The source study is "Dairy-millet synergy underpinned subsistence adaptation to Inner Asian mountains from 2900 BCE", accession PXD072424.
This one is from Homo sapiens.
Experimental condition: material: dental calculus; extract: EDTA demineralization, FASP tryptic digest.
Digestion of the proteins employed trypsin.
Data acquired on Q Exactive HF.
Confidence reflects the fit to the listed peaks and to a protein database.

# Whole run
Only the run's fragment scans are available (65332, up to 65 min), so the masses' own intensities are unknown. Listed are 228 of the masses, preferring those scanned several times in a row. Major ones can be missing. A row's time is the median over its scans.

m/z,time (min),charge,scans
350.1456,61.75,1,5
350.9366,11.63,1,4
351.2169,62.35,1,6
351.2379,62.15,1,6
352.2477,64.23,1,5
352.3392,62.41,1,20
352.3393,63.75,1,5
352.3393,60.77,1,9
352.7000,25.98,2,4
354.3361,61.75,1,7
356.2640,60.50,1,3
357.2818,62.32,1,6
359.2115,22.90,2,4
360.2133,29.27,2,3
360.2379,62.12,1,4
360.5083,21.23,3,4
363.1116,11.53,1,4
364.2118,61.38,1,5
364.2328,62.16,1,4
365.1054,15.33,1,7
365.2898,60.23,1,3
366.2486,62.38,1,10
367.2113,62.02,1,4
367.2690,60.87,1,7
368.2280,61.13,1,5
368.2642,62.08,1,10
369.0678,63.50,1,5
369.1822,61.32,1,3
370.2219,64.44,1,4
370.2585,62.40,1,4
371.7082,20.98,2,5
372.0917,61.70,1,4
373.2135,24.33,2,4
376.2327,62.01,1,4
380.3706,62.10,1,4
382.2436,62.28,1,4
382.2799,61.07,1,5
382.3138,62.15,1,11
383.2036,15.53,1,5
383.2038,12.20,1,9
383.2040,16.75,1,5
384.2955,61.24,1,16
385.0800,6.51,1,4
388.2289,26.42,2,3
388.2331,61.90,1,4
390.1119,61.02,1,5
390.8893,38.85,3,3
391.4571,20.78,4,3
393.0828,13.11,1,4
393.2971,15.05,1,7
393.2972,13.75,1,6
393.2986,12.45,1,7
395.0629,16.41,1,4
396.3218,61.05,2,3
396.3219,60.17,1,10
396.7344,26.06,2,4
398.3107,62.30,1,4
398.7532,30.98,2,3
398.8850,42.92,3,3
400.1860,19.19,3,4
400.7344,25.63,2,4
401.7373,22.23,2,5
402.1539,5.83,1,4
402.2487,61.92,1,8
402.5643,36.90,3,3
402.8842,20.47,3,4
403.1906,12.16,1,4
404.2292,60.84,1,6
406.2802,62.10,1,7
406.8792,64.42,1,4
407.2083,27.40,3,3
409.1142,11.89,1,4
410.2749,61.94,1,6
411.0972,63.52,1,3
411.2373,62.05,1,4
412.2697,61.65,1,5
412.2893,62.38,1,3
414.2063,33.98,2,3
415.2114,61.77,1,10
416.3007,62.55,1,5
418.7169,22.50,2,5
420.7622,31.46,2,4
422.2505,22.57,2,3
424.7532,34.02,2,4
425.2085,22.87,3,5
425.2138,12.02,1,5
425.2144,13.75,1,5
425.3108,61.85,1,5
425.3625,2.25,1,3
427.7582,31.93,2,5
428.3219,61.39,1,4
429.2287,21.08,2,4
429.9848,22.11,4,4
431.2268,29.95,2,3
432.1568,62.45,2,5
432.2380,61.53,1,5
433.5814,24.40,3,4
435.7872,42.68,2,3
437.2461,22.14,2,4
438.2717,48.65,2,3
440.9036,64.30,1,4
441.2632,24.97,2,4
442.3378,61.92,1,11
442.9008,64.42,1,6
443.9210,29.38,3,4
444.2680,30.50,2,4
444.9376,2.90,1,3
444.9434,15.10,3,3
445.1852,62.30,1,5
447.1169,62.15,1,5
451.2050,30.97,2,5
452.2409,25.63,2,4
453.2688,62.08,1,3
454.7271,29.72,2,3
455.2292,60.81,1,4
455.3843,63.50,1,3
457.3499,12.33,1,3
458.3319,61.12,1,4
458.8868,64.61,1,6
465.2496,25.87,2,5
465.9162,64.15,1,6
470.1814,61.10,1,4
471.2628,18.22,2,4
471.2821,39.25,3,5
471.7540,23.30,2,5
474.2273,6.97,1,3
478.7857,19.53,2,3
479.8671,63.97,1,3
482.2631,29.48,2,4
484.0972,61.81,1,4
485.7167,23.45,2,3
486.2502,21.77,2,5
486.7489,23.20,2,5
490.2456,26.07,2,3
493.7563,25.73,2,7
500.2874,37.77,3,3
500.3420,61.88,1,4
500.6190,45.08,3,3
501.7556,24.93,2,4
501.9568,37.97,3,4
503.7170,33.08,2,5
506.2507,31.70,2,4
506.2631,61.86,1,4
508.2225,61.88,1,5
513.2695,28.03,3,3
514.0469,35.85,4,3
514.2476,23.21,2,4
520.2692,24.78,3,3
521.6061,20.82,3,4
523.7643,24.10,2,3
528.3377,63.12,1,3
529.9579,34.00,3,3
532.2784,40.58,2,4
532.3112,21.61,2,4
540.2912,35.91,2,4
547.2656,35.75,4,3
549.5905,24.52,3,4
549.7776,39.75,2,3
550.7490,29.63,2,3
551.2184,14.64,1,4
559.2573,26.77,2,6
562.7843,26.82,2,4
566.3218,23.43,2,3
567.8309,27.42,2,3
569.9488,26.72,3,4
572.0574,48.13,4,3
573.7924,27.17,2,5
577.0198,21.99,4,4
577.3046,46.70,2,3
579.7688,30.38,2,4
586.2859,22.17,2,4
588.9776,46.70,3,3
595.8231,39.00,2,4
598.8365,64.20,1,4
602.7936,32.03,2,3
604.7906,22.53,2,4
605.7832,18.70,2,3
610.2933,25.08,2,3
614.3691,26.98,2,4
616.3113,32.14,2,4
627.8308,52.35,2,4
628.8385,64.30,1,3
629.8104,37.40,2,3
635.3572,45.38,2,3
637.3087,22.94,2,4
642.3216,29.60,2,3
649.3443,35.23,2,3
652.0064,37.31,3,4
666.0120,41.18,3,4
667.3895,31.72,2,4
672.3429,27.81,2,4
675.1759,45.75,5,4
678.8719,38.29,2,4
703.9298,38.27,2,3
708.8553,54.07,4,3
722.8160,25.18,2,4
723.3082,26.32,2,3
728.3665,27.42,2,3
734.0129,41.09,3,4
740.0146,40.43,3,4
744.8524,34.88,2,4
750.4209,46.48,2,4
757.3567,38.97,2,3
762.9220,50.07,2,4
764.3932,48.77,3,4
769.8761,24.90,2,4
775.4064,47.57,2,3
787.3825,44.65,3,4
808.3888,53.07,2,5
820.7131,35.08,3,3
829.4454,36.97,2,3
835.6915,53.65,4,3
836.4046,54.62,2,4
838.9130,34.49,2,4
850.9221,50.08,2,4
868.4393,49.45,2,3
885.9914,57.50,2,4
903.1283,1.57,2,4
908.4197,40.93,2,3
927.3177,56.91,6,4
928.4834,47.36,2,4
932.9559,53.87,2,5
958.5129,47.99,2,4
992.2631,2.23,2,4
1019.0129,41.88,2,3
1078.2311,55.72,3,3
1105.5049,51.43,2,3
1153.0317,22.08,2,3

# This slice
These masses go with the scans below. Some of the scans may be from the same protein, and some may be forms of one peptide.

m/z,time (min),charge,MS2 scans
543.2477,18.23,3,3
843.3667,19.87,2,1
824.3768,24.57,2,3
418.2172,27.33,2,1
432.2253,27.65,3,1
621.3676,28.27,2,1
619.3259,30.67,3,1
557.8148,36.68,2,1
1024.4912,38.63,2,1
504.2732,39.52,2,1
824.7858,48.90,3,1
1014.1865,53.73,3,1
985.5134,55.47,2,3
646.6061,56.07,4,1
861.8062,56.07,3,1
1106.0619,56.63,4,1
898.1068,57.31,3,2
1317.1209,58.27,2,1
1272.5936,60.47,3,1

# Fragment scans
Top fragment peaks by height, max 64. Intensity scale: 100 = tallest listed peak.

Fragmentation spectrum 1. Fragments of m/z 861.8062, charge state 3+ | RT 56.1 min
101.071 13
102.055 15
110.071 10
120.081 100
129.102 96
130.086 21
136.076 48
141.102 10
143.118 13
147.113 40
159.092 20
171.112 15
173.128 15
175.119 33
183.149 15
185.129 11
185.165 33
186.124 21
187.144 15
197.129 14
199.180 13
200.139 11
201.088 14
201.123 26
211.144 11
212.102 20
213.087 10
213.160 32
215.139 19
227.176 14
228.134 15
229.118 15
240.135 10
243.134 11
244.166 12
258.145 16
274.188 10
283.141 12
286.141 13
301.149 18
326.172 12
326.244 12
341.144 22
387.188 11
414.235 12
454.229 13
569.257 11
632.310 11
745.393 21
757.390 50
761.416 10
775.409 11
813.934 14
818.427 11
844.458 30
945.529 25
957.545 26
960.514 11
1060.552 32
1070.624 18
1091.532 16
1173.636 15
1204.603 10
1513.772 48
Top hit: GKDLSMIVLLPNEIDGLQ[Deamidated]KLEEK (0.95)
Protein: Serpin B3 (SERPINB3, P29508) (or a close relative)
Peak labels: y1 147.113; y8 945.529; y9 1060.552; y10 1173.636; y13 1513.772; y13(2+) 757.390; y14(2+) 813.934; b2 186.124; b3 301.149; b4 414.235; b6 632.310; b7 745.393; b8 844.458; b9 957.545; b10 1070.624; y1-H2O 129.102; y1-NH3 130.086; y2-H2O 258.145; y3-H2O 387.188; b3-H2O 283.141; b18-H2O(2+) 960.514; internal IDG 286.141; internal IVL 326.244; internal PNE 341.144; internal LPNE 454.229; internal PNEID 569.257; Imm-E 102.055

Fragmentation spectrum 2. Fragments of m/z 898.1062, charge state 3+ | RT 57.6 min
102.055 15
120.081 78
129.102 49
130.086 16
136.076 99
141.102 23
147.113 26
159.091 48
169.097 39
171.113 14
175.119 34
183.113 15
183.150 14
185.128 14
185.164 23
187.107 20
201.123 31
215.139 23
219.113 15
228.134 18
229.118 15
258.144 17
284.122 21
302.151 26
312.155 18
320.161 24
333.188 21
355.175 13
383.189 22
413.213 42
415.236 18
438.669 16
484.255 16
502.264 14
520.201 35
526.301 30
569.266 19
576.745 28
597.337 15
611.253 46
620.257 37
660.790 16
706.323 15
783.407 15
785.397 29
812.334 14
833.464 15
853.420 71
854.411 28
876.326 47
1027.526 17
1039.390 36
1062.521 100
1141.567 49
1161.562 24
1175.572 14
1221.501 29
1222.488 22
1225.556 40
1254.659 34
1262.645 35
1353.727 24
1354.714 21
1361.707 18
Top hit: RM[Oxidation]PC[Carbamidomethyl]AEDYLSVVLNQ[Deamidated]LC[Carbamidomethyl]VLHEK as its M+1 isotope (0.50); RM[Oxidation]PC[Carbamidomethyl]AEDYLSVVLN[Deamidated]QLC[Carbamidomethyl]VLHEK as its M+1 isotope (0.40)
Protein: Albumin (ALB, P02768)
Peak labels for the first candidate: y1 147.113; y3 413.213; y4 526.301; y6 785.397; y8 1027.526; y9 1141.567; y10 1254.659; y11 1353.727; b7 876.326; b7(2+) 438.669; b8 1039.390; b8(2+) 520.201; b9(2+) 576.745; b10(2+) 620.257; y1-H2O 129.102; y1-NH3 130.086; y2-H2O 258.144; b3-H2O 383.189; b7-CH4SO 812.334; b10-H2O 1221.501; b10-NH3 1222.488; b10-H2O(2+) 611.253; b11-H2O(2+) 660.790; Imm-E 102.055; Imm-Y 136.076

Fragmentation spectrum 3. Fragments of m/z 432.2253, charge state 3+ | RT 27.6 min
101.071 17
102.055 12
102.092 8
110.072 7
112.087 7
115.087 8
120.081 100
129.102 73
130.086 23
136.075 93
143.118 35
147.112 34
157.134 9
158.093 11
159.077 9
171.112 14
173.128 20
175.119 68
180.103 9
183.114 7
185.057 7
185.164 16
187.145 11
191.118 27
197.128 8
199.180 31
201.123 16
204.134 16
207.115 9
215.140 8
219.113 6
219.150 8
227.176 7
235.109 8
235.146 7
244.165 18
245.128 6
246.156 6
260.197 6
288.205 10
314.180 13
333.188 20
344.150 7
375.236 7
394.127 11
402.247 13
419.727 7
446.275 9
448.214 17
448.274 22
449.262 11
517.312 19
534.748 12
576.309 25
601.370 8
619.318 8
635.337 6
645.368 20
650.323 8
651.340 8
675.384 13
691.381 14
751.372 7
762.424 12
Top hit: LIN[Deamidated]DYVKN[Deamidated]GTR (0.95)
Protein: Alpha-1-antichymotrypsin (SERPINA3, P01011)
Peak labels: y1 175.119; y3 333.188; y4 448.214; y5 576.309; y6 675.384; y7(2+) 419.727; y9(2+) 534.748; b2 227.176; y1-NH3 158.093; a2 199.180; internal N[Deamidated]DY 394.127; Imm-R-NH3 112.087; Imm-Y 136.075

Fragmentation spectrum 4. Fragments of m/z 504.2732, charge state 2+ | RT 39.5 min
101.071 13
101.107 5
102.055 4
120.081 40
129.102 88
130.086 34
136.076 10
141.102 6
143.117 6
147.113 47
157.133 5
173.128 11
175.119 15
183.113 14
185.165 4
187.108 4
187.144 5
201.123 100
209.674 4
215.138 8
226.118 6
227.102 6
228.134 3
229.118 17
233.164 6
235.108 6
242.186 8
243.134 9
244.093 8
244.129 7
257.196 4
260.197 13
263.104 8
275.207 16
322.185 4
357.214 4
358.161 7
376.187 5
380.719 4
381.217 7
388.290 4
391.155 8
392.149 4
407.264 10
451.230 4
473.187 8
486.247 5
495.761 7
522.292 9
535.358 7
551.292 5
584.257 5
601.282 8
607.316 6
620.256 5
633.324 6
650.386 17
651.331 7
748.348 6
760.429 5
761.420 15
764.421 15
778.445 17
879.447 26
Top hit: KDLQ[Deamidated]N[Deamidated]FLK (0.99)
Protein: Protein S100-A9 (S100A9, P06702)
Peak labels: y1 147.113; y2 260.197; y3 407.264; y4 522.292; y5 651.331; y6 764.421; y7 879.447; b2 244.129; b3 357.214; b5 601.282; b6 748.348; y1-H2O 129.102; y1-NH3 130.086; y2-H2O 242.186; b2-H2O 226.118; b2-NH3 227.102; b5-NH3 584.257; a1 101.107; p-NH3(2+) 495.761; internal DLQ[Deamidated] 358.161; internal N[Deamidated]FL 376.187; internal DLQ[Deamidated]N[Deamidated] 473.187; Imm-F 120.081

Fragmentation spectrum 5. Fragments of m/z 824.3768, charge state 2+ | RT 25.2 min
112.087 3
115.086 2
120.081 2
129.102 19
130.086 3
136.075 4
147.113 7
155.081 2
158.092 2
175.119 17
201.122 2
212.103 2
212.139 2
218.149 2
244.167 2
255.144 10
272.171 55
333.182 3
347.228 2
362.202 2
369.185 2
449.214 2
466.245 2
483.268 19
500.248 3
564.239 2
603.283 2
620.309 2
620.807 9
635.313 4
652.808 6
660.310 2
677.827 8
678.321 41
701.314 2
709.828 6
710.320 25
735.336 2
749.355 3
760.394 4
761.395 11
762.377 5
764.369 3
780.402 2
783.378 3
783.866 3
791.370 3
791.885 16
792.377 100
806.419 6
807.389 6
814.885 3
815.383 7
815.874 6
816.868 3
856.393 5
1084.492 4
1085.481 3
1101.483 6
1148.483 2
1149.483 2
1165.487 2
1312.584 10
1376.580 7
Top hit: LDN[Deamidated]RYQ[Deamidated]PM[Oxidation]EPNPR (0.98)
Protein: Myeloperoxidase (MPO, P05164)
Peak labels: y1 175.119; y2 272.171; y4 483.268; y7 856.393; y10(2+) 652.808; y11(2+) 710.320; b4 500.248; b9 1165.487; b11 1376.580; y1-NH3 158.092; y2-NH3 255.144; y3-NH3 369.185; y4-NH3 466.245; y10-CH4SO(2+) 620.807; y11-CH4SO(2+) 678.321; y11-H2O(2+) 701.314; b9-CH4SO 1101.483; b11-CH4SO 1312.584; a2 201.122; p-CH4SO(2+) 792.377; p-H2O(2+) 815.383; p-NH3(2+) 815.874; internal RYQ[Deamidated] 449.214; internal N[Deamidated]RYQ[Deamidated] 564.239; Imm-R-NH3 112.087; Imm-Y 136.075

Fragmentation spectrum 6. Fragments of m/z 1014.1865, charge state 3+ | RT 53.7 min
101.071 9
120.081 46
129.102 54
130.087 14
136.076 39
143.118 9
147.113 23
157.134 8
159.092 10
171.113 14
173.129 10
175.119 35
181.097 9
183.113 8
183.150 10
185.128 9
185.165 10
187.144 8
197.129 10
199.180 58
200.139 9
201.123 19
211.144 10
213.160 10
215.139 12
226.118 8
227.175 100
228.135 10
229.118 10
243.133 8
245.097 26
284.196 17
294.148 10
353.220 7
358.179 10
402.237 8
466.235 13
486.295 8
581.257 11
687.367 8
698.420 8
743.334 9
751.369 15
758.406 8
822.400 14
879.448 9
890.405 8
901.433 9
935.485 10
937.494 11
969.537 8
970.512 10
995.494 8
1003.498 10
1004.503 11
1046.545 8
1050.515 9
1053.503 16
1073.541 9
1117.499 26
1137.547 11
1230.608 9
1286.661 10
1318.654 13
Top hit: ASLTNVTDPSLDLTSLSLEVGC[Carbamidomethyl]GAPAPVVR as its M+1 isotope (0.35); ASLTN[Deamidated]VTDPSLDLTSLSLEVGC[Carbamidomethyl]GAPAPVVR (0.15); EHGAVAVERVTKSPGETSKPRPFAGGGYR (0.10)
Protein: Lactoperoxidase (LPO, P22079), if the peptide is right
Peak labels for the first candidate: y1 175.119; b7 687.367

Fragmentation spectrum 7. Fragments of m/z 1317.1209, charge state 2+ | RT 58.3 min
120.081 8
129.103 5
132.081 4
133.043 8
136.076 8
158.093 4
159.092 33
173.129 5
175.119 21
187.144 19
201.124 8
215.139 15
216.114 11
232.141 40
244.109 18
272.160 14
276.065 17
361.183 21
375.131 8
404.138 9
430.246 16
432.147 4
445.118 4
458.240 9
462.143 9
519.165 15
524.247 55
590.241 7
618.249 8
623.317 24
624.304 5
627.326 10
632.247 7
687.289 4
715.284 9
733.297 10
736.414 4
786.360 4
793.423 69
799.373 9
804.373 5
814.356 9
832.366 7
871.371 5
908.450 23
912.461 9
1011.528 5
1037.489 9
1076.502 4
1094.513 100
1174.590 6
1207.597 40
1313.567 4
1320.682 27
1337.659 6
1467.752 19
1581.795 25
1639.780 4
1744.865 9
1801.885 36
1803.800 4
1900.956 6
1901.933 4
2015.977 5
Top hit: TLGWC[Carbamidomethyl]DVGYNFLIGEDGLVYEGR (0.99)
Protein: Peptidoglycan recognition protein 1 (PGLYRP1, O75594)
Peak labels: y1 175.119; y2 232.141; y3 361.183; y4 524.247; y5 623.317; y7 793.423; y8 908.450; y9 1037.489; y10 1094.513; y11 1207.597; y12 1320.682; y13 1467.752; y14 1581.795; y15 1744.865; y16 1801.885; y17 1900.956; y18 2015.977; b2 215.139; b3 272.160; b4 458.240; b6 733.297; b7 832.366; b11 1313.567; y1-NH3 158.093; y10-H2O 1076.502; b6-H2O 715.284; b7-H2O 814.356; b8-H2O 871.371; a2 187.144; a4 430.246; a7 804.373; internal GW-CO 216.114; internal GW 244.109; internal C[Carbamidomethyl]D 276.065; internal C[Carbamidomethyl]DV 375.131; internal GWC[Carbamidomethyl] 404.138; internal WC[Carbamidomethyl]D 462.143; internal GWC[Carbamidomethyl]D 519.165; Imm-F 120.081; Imm-C(cam) 133.043; Imm-Y 136.076; Imm-W 159.092

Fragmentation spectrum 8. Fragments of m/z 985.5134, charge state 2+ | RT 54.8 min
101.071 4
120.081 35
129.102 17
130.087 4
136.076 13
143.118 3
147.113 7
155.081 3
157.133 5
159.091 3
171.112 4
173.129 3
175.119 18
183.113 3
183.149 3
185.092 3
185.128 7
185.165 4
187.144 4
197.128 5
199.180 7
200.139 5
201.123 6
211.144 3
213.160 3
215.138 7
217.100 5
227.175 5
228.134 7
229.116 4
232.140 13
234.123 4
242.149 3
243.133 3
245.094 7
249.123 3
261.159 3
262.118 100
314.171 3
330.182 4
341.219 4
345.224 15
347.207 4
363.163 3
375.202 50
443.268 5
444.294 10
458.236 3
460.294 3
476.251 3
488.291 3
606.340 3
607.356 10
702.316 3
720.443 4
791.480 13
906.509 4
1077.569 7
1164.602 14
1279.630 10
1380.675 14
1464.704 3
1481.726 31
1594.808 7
Top hit: QIFSC[Carbamidomethyl]GRLRFSEIPMK as its M+1 isotope (0.80)
Protein: SWI/SNF-related matrix-associated actin-dependent regulator of chromatin subfamily D member 2 (SMARCD2, Q92925), if the peptide is right
Peak labels: y1 147.113; y3 375.202; y4 488.291; b2 242.149; b4 476.251; b12 1481.726; b13 1594.808; y1-H2O 129.102; y1-NH3 130.087; b4-H2O 458.236; b12-NH3 1464.704; a1 101.071; Imm-F 120.081

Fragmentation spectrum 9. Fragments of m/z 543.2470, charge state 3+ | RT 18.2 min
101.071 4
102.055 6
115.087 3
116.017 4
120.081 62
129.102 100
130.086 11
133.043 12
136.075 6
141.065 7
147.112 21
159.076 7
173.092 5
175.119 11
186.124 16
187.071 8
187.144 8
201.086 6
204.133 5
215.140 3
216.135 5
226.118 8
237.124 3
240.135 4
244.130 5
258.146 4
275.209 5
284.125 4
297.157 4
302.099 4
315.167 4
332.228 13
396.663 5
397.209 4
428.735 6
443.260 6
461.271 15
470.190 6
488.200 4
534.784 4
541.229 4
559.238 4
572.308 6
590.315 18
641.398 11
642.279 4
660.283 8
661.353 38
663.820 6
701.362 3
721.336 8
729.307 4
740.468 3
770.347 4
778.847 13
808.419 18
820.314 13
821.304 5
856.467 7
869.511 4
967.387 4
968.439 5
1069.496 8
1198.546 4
Top hit: ADDKETC[Carbamidomethyl]FAEEGKK (0.99)
Protein: Albumin (ALB, P02768)
Peak labels: y1 147.112; y2 275.209; y3 332.228; y4 461.271; y5 590.315; y6 661.353; y7 808.419; y8 968.439; y9 1069.496; y10 1198.546; y11(2+) 663.820; y12(2+) 721.336; y13(2+) 778.847; b2 187.071; b3 302.099; b5 559.238; b6 660.283; b7 820.314; b8 967.387; y1-H2O 129.102; y1-NH3 130.086; y4-H2O 443.260; y5-H2O 572.308; b5-H2O 541.229; b6-H2O 642.279; a2 159.076; internal AE-CO 173.092; internal GK 186.124; internal AE 201.086; internal DK-CO 216.135; internal KE-H2O 240.135; internal DK 244.130; internal KE 258.146; internal EGK-H2O 297.157; internal EGK 315.167; internal DDKE 488.200; Imm-E 102.055; Imm-F 120.081; Imm-C(cam) 133.043

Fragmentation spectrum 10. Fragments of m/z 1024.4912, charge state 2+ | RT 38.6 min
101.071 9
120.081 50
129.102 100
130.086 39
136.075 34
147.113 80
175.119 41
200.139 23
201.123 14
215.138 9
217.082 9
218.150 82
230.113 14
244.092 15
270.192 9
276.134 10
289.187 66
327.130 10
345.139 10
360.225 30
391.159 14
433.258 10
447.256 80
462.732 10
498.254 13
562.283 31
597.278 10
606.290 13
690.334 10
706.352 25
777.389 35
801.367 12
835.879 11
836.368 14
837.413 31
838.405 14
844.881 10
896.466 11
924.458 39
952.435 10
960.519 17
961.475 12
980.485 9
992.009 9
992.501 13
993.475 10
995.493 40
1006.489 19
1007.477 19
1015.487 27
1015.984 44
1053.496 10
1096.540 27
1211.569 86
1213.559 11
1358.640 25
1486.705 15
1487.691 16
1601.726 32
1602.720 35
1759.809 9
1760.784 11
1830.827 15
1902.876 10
Top hit: RLYGSEAFATDFQDSAAAK (0.99)
Protein: Alpha-1-antichymotrypsin (SERPINA3, P01011)
Peak labels: y1 147.113; y2 218.150; y3 289.187; y4 360.225; y5 447.256; y6 562.283; y7 690.334; y8 837.413; y9 952.435; y10 1053.496; b2 270.192; b3 433.258; b6 706.352; b7 777.389; b8 924.458; b9 995.493; b9(2+) 498.254; b10 1096.540; b11 1211.569; b11(2+) 606.290; b12 1358.640; b13 1486.705; b14 1601.726; b14(2+) 801.367; b15(2+) 844.881; b16 1759.809; b17 1830.827; y1-H2O 129.102; y1-NH3 130.086; y2-H2O 200.139; y2-NH3 201.123; y17-H2O 1760.784; b11-H2O(2+) 597.278; b15-H2O(2+) 835.879; b15-NH3(2+) 836.368; a8 896.466; p-H2O(2+) 1015.487; p-NH3(2+) 1015.984; internal SE 217.082; internal SAA 230.113; internal QD 244.092; internal FQ 276.134; internal GSEA 345.139; internal DFQ 391.159; Imm-Q 101.071; Imm-F 120.081; Imm-Y 136.075; b14 M+1 1602.720

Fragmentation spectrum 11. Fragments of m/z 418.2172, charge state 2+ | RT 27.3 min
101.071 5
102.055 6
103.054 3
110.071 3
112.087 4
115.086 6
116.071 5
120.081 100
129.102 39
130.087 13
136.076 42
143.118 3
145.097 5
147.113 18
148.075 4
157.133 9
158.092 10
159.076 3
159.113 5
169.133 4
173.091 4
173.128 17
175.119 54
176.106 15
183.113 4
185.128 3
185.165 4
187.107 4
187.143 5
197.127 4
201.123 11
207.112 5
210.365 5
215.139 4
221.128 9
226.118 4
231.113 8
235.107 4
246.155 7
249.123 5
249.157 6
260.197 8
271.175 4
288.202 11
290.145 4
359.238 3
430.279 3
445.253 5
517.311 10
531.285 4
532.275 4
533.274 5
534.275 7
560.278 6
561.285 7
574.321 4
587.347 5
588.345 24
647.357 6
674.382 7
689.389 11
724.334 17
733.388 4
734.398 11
Top hit: TLM[Oxidation]DALR (0.50)
Peak labels: y1 175.119; y2 288.202; y3 359.238; b2 215.139; y1-NH3 158.092; y2-NH3 271.175; b2-H2O 197.127; a2 187.143; Imm-R-NH3 112.087

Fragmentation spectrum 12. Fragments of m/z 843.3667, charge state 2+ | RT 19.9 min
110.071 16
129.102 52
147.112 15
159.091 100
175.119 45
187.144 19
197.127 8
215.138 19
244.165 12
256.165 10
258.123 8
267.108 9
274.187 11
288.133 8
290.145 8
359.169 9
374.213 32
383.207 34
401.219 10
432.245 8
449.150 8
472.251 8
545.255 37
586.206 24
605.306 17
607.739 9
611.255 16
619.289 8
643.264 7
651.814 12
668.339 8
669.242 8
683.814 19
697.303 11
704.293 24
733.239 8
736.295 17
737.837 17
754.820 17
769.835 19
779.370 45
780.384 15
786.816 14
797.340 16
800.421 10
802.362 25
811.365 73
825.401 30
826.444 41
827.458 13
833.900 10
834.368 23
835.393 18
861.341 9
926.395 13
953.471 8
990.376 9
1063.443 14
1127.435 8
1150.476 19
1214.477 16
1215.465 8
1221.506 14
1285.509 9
Top hit: LTWASHEKM[Oxidation]HEGDE (0.99)
Protein: Protein S100-A9 (S100A9, P06702)
Peak labels: y4 449.150; y5 586.206; y6 733.239; y7 861.341; y8 990.376; y9 1127.435; y10 1214.477; y10(2+) 607.739; y11 1285.509; y11(2+) 643.264; y12(2+) 736.295; y13(2+) 786.816; b2 215.138; b3 401.219; b4 472.251; b7 825.401; b8 953.471; b10(2+) 619.289; b11(2+) 683.814; b13(2+) 769.835; y6-CH4SO 669.242; y7-CH4SO 797.340; y9-CH4SO 1063.443; y10-CH4SO 1150.476; y11-CH4SO 1221.506; y11-CH4SO(2+) 611.255; y12-CH4SO(2+) 704.293; y13-CH4SO(2+) 754.820; b2-H2O 197.127; b3-H2O 383.207; a2 187.144; p-CH4SO(2+) 811.365; p-H2O(2+) 834.368; internal TWA 359.169; Imm-H 110.071; Imm-W 159.091

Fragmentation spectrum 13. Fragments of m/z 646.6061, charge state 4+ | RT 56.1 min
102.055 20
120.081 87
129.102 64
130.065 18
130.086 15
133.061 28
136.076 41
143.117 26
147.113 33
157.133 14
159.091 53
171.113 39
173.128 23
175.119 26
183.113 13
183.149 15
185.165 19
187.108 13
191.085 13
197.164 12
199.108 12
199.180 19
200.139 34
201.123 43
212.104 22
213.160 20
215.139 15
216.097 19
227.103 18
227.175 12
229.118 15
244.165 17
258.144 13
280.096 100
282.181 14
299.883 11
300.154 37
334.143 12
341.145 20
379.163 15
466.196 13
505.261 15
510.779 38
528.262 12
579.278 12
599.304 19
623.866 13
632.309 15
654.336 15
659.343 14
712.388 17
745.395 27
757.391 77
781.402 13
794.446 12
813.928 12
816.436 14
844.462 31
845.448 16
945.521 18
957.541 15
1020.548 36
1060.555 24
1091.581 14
Same neutral mass as scan 1, at another charge and at about the same time. Shared peaks include scan 1's b7, b8, b9, y1, y8, y9, y13(2+) and y14(2+).
Top hit: GKDLSMIVLLPNEIDGLQ[Deamidated]KLEEK (0.80)
Protein: Serpin B3 (SERPINB3, P29508) (or a close relative), if the peptide is right
Peak labels: y1 147.113; y8 945.521; y9 1060.555; y13(2+) 757.391; y13(3+) 505.261; y14(2+) 813.928; b6 632.309; b7 745.395; b8 844.462; b9 957.541; y1-H2O 129.102; y1-NH3 130.086; y2-H2O 258.144; b4-NH3(2+) 199.108; Imm-E 102.055

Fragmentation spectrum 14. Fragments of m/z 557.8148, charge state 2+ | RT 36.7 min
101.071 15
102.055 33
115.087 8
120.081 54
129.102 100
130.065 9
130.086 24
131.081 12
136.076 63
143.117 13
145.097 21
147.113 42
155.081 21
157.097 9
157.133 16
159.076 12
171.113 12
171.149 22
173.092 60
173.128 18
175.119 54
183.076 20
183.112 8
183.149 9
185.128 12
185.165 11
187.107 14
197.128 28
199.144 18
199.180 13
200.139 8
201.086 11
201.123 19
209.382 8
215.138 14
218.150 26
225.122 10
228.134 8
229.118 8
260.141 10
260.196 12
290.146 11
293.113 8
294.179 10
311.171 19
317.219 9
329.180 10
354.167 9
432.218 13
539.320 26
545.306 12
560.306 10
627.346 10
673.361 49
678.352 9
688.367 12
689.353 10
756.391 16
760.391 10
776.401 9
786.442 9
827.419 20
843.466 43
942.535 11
Top hit: SIAGVAAQEIR (0.90)
Protein: ERBB receptor feedback inhibitor 1 (ERRFI1, Q9UJM3)
Peak labels: y1 175.119; y4 545.306; y7 786.442; y8 843.466; b2 201.123; b4 329.180; b9 827.419; b2-H2O 183.112; b4-H2O 311.171; a2 173.128; Imm-Q 101.071; Imm-E 102.055

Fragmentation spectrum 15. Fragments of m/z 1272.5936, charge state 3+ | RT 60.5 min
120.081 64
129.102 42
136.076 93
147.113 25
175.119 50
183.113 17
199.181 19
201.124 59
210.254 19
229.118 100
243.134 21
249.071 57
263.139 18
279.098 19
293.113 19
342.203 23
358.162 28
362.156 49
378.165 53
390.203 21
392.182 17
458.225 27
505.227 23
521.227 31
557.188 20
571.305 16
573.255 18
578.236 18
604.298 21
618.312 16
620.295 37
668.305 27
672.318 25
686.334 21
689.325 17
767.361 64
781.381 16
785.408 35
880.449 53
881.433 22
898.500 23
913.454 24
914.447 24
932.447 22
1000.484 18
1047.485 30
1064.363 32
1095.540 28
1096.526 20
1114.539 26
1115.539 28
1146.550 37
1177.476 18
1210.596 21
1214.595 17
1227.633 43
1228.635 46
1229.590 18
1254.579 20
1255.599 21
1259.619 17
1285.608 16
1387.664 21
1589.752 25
Top hit: IGEGQQHHLGGAKQVRPEHPAETEYDSLYPEDDL (0.60)
Protein: Fibrinogen gamma chain (FGG, P02679), if the peptide is right
Peak labels: y3 362.156; b9 1000.484; b11 1114.539; y2-H2O 229.118; b11-H2O 1096.526; b24-NH3(2+) 1285.608; Imm-Y 136.076; b11 M+1 1115.539

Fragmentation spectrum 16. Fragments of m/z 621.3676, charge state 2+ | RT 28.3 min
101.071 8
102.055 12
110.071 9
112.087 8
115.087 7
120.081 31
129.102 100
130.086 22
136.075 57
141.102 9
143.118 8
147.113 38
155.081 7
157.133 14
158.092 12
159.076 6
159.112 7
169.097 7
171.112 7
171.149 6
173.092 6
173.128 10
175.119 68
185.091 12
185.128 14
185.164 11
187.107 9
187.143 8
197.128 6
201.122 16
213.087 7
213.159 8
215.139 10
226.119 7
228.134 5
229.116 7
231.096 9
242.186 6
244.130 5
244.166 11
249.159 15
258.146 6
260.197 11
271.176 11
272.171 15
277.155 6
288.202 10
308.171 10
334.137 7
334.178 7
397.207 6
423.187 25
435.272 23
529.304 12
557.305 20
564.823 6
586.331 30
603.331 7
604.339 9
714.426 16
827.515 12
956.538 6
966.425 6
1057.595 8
Top hit: LATELKSLNPR (0.99)
Protein: Myeloperoxidase (MPO, P05164)
Peak labels: y1 175.119; y2 272.171; y5 586.331; y6 714.426; y7 827.515; y9 1057.595; y9(2+) 529.304; y10(2+) 564.823; b2 185.128; y1-NH3 158.092; b4-H2O 397.207; a2 157.133; Imm-E 102.055; Imm-R-NH3 112.087

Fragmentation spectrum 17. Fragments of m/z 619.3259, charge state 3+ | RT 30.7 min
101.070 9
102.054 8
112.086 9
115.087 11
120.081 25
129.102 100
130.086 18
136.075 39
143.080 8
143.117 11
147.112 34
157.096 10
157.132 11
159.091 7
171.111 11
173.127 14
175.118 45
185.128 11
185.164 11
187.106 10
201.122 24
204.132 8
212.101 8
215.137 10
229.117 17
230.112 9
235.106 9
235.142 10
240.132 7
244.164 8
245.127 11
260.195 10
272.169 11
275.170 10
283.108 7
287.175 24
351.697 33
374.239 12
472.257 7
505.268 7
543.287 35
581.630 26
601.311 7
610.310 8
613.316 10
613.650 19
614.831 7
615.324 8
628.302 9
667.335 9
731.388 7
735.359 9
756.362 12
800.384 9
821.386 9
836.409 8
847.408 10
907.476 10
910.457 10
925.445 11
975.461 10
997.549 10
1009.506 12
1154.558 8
Top hit: LN[Deamidated]RQN[Deamidated]QIAVDEIRER (0.45); LN[Deamidated]RQ[Deamidated]NQIAVDEIRER (0.25)
Protein: Myeloperoxidase (MPO, P05164), if the peptide is right
Peak labels for the first candidate: y1 175.118; y4(2+) 287.175; y5(2+) 351.697; y10(2+) 614.831; y13(3+) 543.287; y14(3+) 581.630; b2 229.117; b5 628.302; b6 756.362; b10 1154.558; y6-NH3 800.384; a2 201.122; p-H2O(3+) 613.316; p-NH3(3+) 613.650; Imm-Q 101.070; Imm-E 102.054; Imm-R-NH3 112.086

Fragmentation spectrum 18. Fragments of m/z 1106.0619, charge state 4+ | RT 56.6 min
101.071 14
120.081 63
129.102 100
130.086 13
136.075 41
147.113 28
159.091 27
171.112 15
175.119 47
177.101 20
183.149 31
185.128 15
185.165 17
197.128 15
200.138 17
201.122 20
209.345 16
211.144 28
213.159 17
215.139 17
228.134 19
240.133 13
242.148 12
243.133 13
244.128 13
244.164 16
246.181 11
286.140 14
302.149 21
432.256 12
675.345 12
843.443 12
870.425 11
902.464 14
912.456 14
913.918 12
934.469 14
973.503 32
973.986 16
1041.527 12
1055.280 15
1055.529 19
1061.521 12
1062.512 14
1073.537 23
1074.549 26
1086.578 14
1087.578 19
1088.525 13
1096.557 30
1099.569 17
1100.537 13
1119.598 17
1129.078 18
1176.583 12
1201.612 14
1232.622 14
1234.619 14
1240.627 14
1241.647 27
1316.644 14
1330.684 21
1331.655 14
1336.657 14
Top hit: GFPIKEDFLEQSEQLFGAKPVSLTGKQ[Deamidated]EDDLANINQ[Deamidated]WVK (0.35); GFPIKEDFLEQSEQLFGAKPVSLTGKQ[Deamidated]EDDLANIN[Deamidated]QWVK (0.35)
Protein: Alpha-2-antiplasmin (SERPINF2, P08697), if the peptide is right
Peak labels for the first candidate: y1 147.113; y2 246.181; y3 432.256; y5 675.345; y7 902.464; y8 973.503; y9 1086.578; y10 1201.612; y11 1316.644; y20(2+) 1129.078; y24(2+) 1330.684; b3 302.149; b8 934.469; b10 1176.583; y1-H2O 129.102; y1-NH3 130.086; b19-NH3(2+) 1074.549; a2 177.101; Imm-Q 101.071; Imm-F 120.081; Imm-W 159.091

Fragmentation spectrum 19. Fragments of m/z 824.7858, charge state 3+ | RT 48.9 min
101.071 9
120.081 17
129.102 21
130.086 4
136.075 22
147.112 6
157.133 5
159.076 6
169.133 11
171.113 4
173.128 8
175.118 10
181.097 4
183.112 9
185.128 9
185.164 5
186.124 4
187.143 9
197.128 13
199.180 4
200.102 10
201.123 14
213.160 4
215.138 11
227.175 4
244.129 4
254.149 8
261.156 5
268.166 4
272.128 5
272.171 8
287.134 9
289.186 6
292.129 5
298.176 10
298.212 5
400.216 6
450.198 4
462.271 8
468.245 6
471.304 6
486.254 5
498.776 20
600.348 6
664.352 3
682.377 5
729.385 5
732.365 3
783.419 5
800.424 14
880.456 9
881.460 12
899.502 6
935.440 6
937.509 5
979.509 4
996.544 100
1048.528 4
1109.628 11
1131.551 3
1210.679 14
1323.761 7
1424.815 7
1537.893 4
Top hit: IVASN[Deamidated]LVTGLPKQ[Deamidated]TPGSSGDFIIR (0.30); TGLTKRVLQGEQILGHYSQTSR (0.15)
Protein: Oncoprotein-induced transcript 3 protein (OIT3, Q8WWZ8), if the peptide is right
Peak labels for the first candidate: y1 175.118; y10 1048.528; y18(2+) 937.509; b2 213.160; b5 486.254; b13 1323.761; b14 1424.815; y15-NH3(2+) 800.424; b5-H2O 468.245; a2 185.164; Imm-F 120.081

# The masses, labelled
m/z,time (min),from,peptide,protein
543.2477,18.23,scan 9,ADDKETC[Carbamidomethyl]FAEEGKK,ALB
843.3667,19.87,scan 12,LTWASHEKM[Oxidation]HEGDE,S100A9
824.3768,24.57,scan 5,LDN[Deamidated]RYQ[Deamidated]PM[Oxidation]EPNPR,MPO
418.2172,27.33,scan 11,TLM[Oxidation]DALR (uncertain),-
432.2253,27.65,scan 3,LIN[Deamidated]DYVKN[Deamidated]GTR,SERPINA3
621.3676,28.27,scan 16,LATELKSLNPR,MPO
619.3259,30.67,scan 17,LN[Deamidated]RQN[Deamidated]QIAVDEIRER (only a guess),"MPO, if the peptide is right"
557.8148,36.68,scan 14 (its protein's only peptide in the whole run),SIAGVAAQEIR,ERRFI1 (rests on one peptide)
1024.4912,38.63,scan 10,RLYGSEAFATDFQDSAAAK,SERPINA3
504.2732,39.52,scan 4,KDLQ[Deamidated]N[Deamidated]FLK,S100A9
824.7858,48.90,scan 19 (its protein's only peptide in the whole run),IVASN[Deamidated]LVTGLPKQ[Deamidated]TPGSSGDFIIR (only a guess),"OIT3, if the peptide is right (rests on one peptide)"
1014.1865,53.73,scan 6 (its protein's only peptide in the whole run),ASLTNVTDPSLDLTSLSLEVGC[Carbamidomethyl]GAPAPVVR as its M+1 isotope (only a guess),"LPO, if the peptide is right (rests on one peptide)"
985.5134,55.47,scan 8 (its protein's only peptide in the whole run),QIFSC[Carbamidomethyl]GRLRFSEIPMK as its M+1 isotope (uncertain),"SMARCD2, if the peptide is right (rests on one peptide)"
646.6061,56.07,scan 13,GKDLSMIVLLPNEIDGLQ[Deamidated]KLEEK (uncertain),"SERPINB3 (or a close relative), if the peptide is right"
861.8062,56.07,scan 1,GKDLSMIVLLPNEIDGLQ[Deamidated]KLEEK,SERPINB3 (or a close relative)
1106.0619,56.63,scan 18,GFPIKEDFLEQSEQLFGAKPVSLTGKQ[Deamidated]EDDLANINQ[Deamidated]WVK (only a guess),"SERPINF2, if the peptide is right"
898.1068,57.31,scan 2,RM[Oxidation]PC[Carbamidomethyl]AEDYLSVVLNQ[Deamidated]LC[Carbamidomethyl]VLHEK as its M+1 isotope (uncertain),ALB
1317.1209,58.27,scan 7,TLGWC[Carbamidomethyl]DVGYNFLIGEDGLVYEGR,PGLYRP1
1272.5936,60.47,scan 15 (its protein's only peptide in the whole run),IGEGQQHHLGGAKQVRPEHPAETEYDSLYPEDDL (uncertain),"FGG, if the peptide is right (rests on one peptide)"

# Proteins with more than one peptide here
- Scans 2 and 9: 2 peptides of Albumin (ALB, P02768). These scans cover residues 469-490 and 585-598 of its 609 residues.
- Scans 3 and 10: 2 peptides of Alpha-1-antichymotrypsin (SERPINA3, P01011). These scans cover residues 159-177 and 179-189 of its 423 residues.
- Scans 4 and 12: 2 peptides of Protein S100-A9 (S100A9, P06702). These scans cover residues 43-50 and 86-99 of its 114 residues.
- Scans 5 and 16: 2 peptides of Myeloperoxidase (MPO, P05164). These scans cover residues 426-436 and 512-524 of its 745 residues. Scan 17 may belong here too.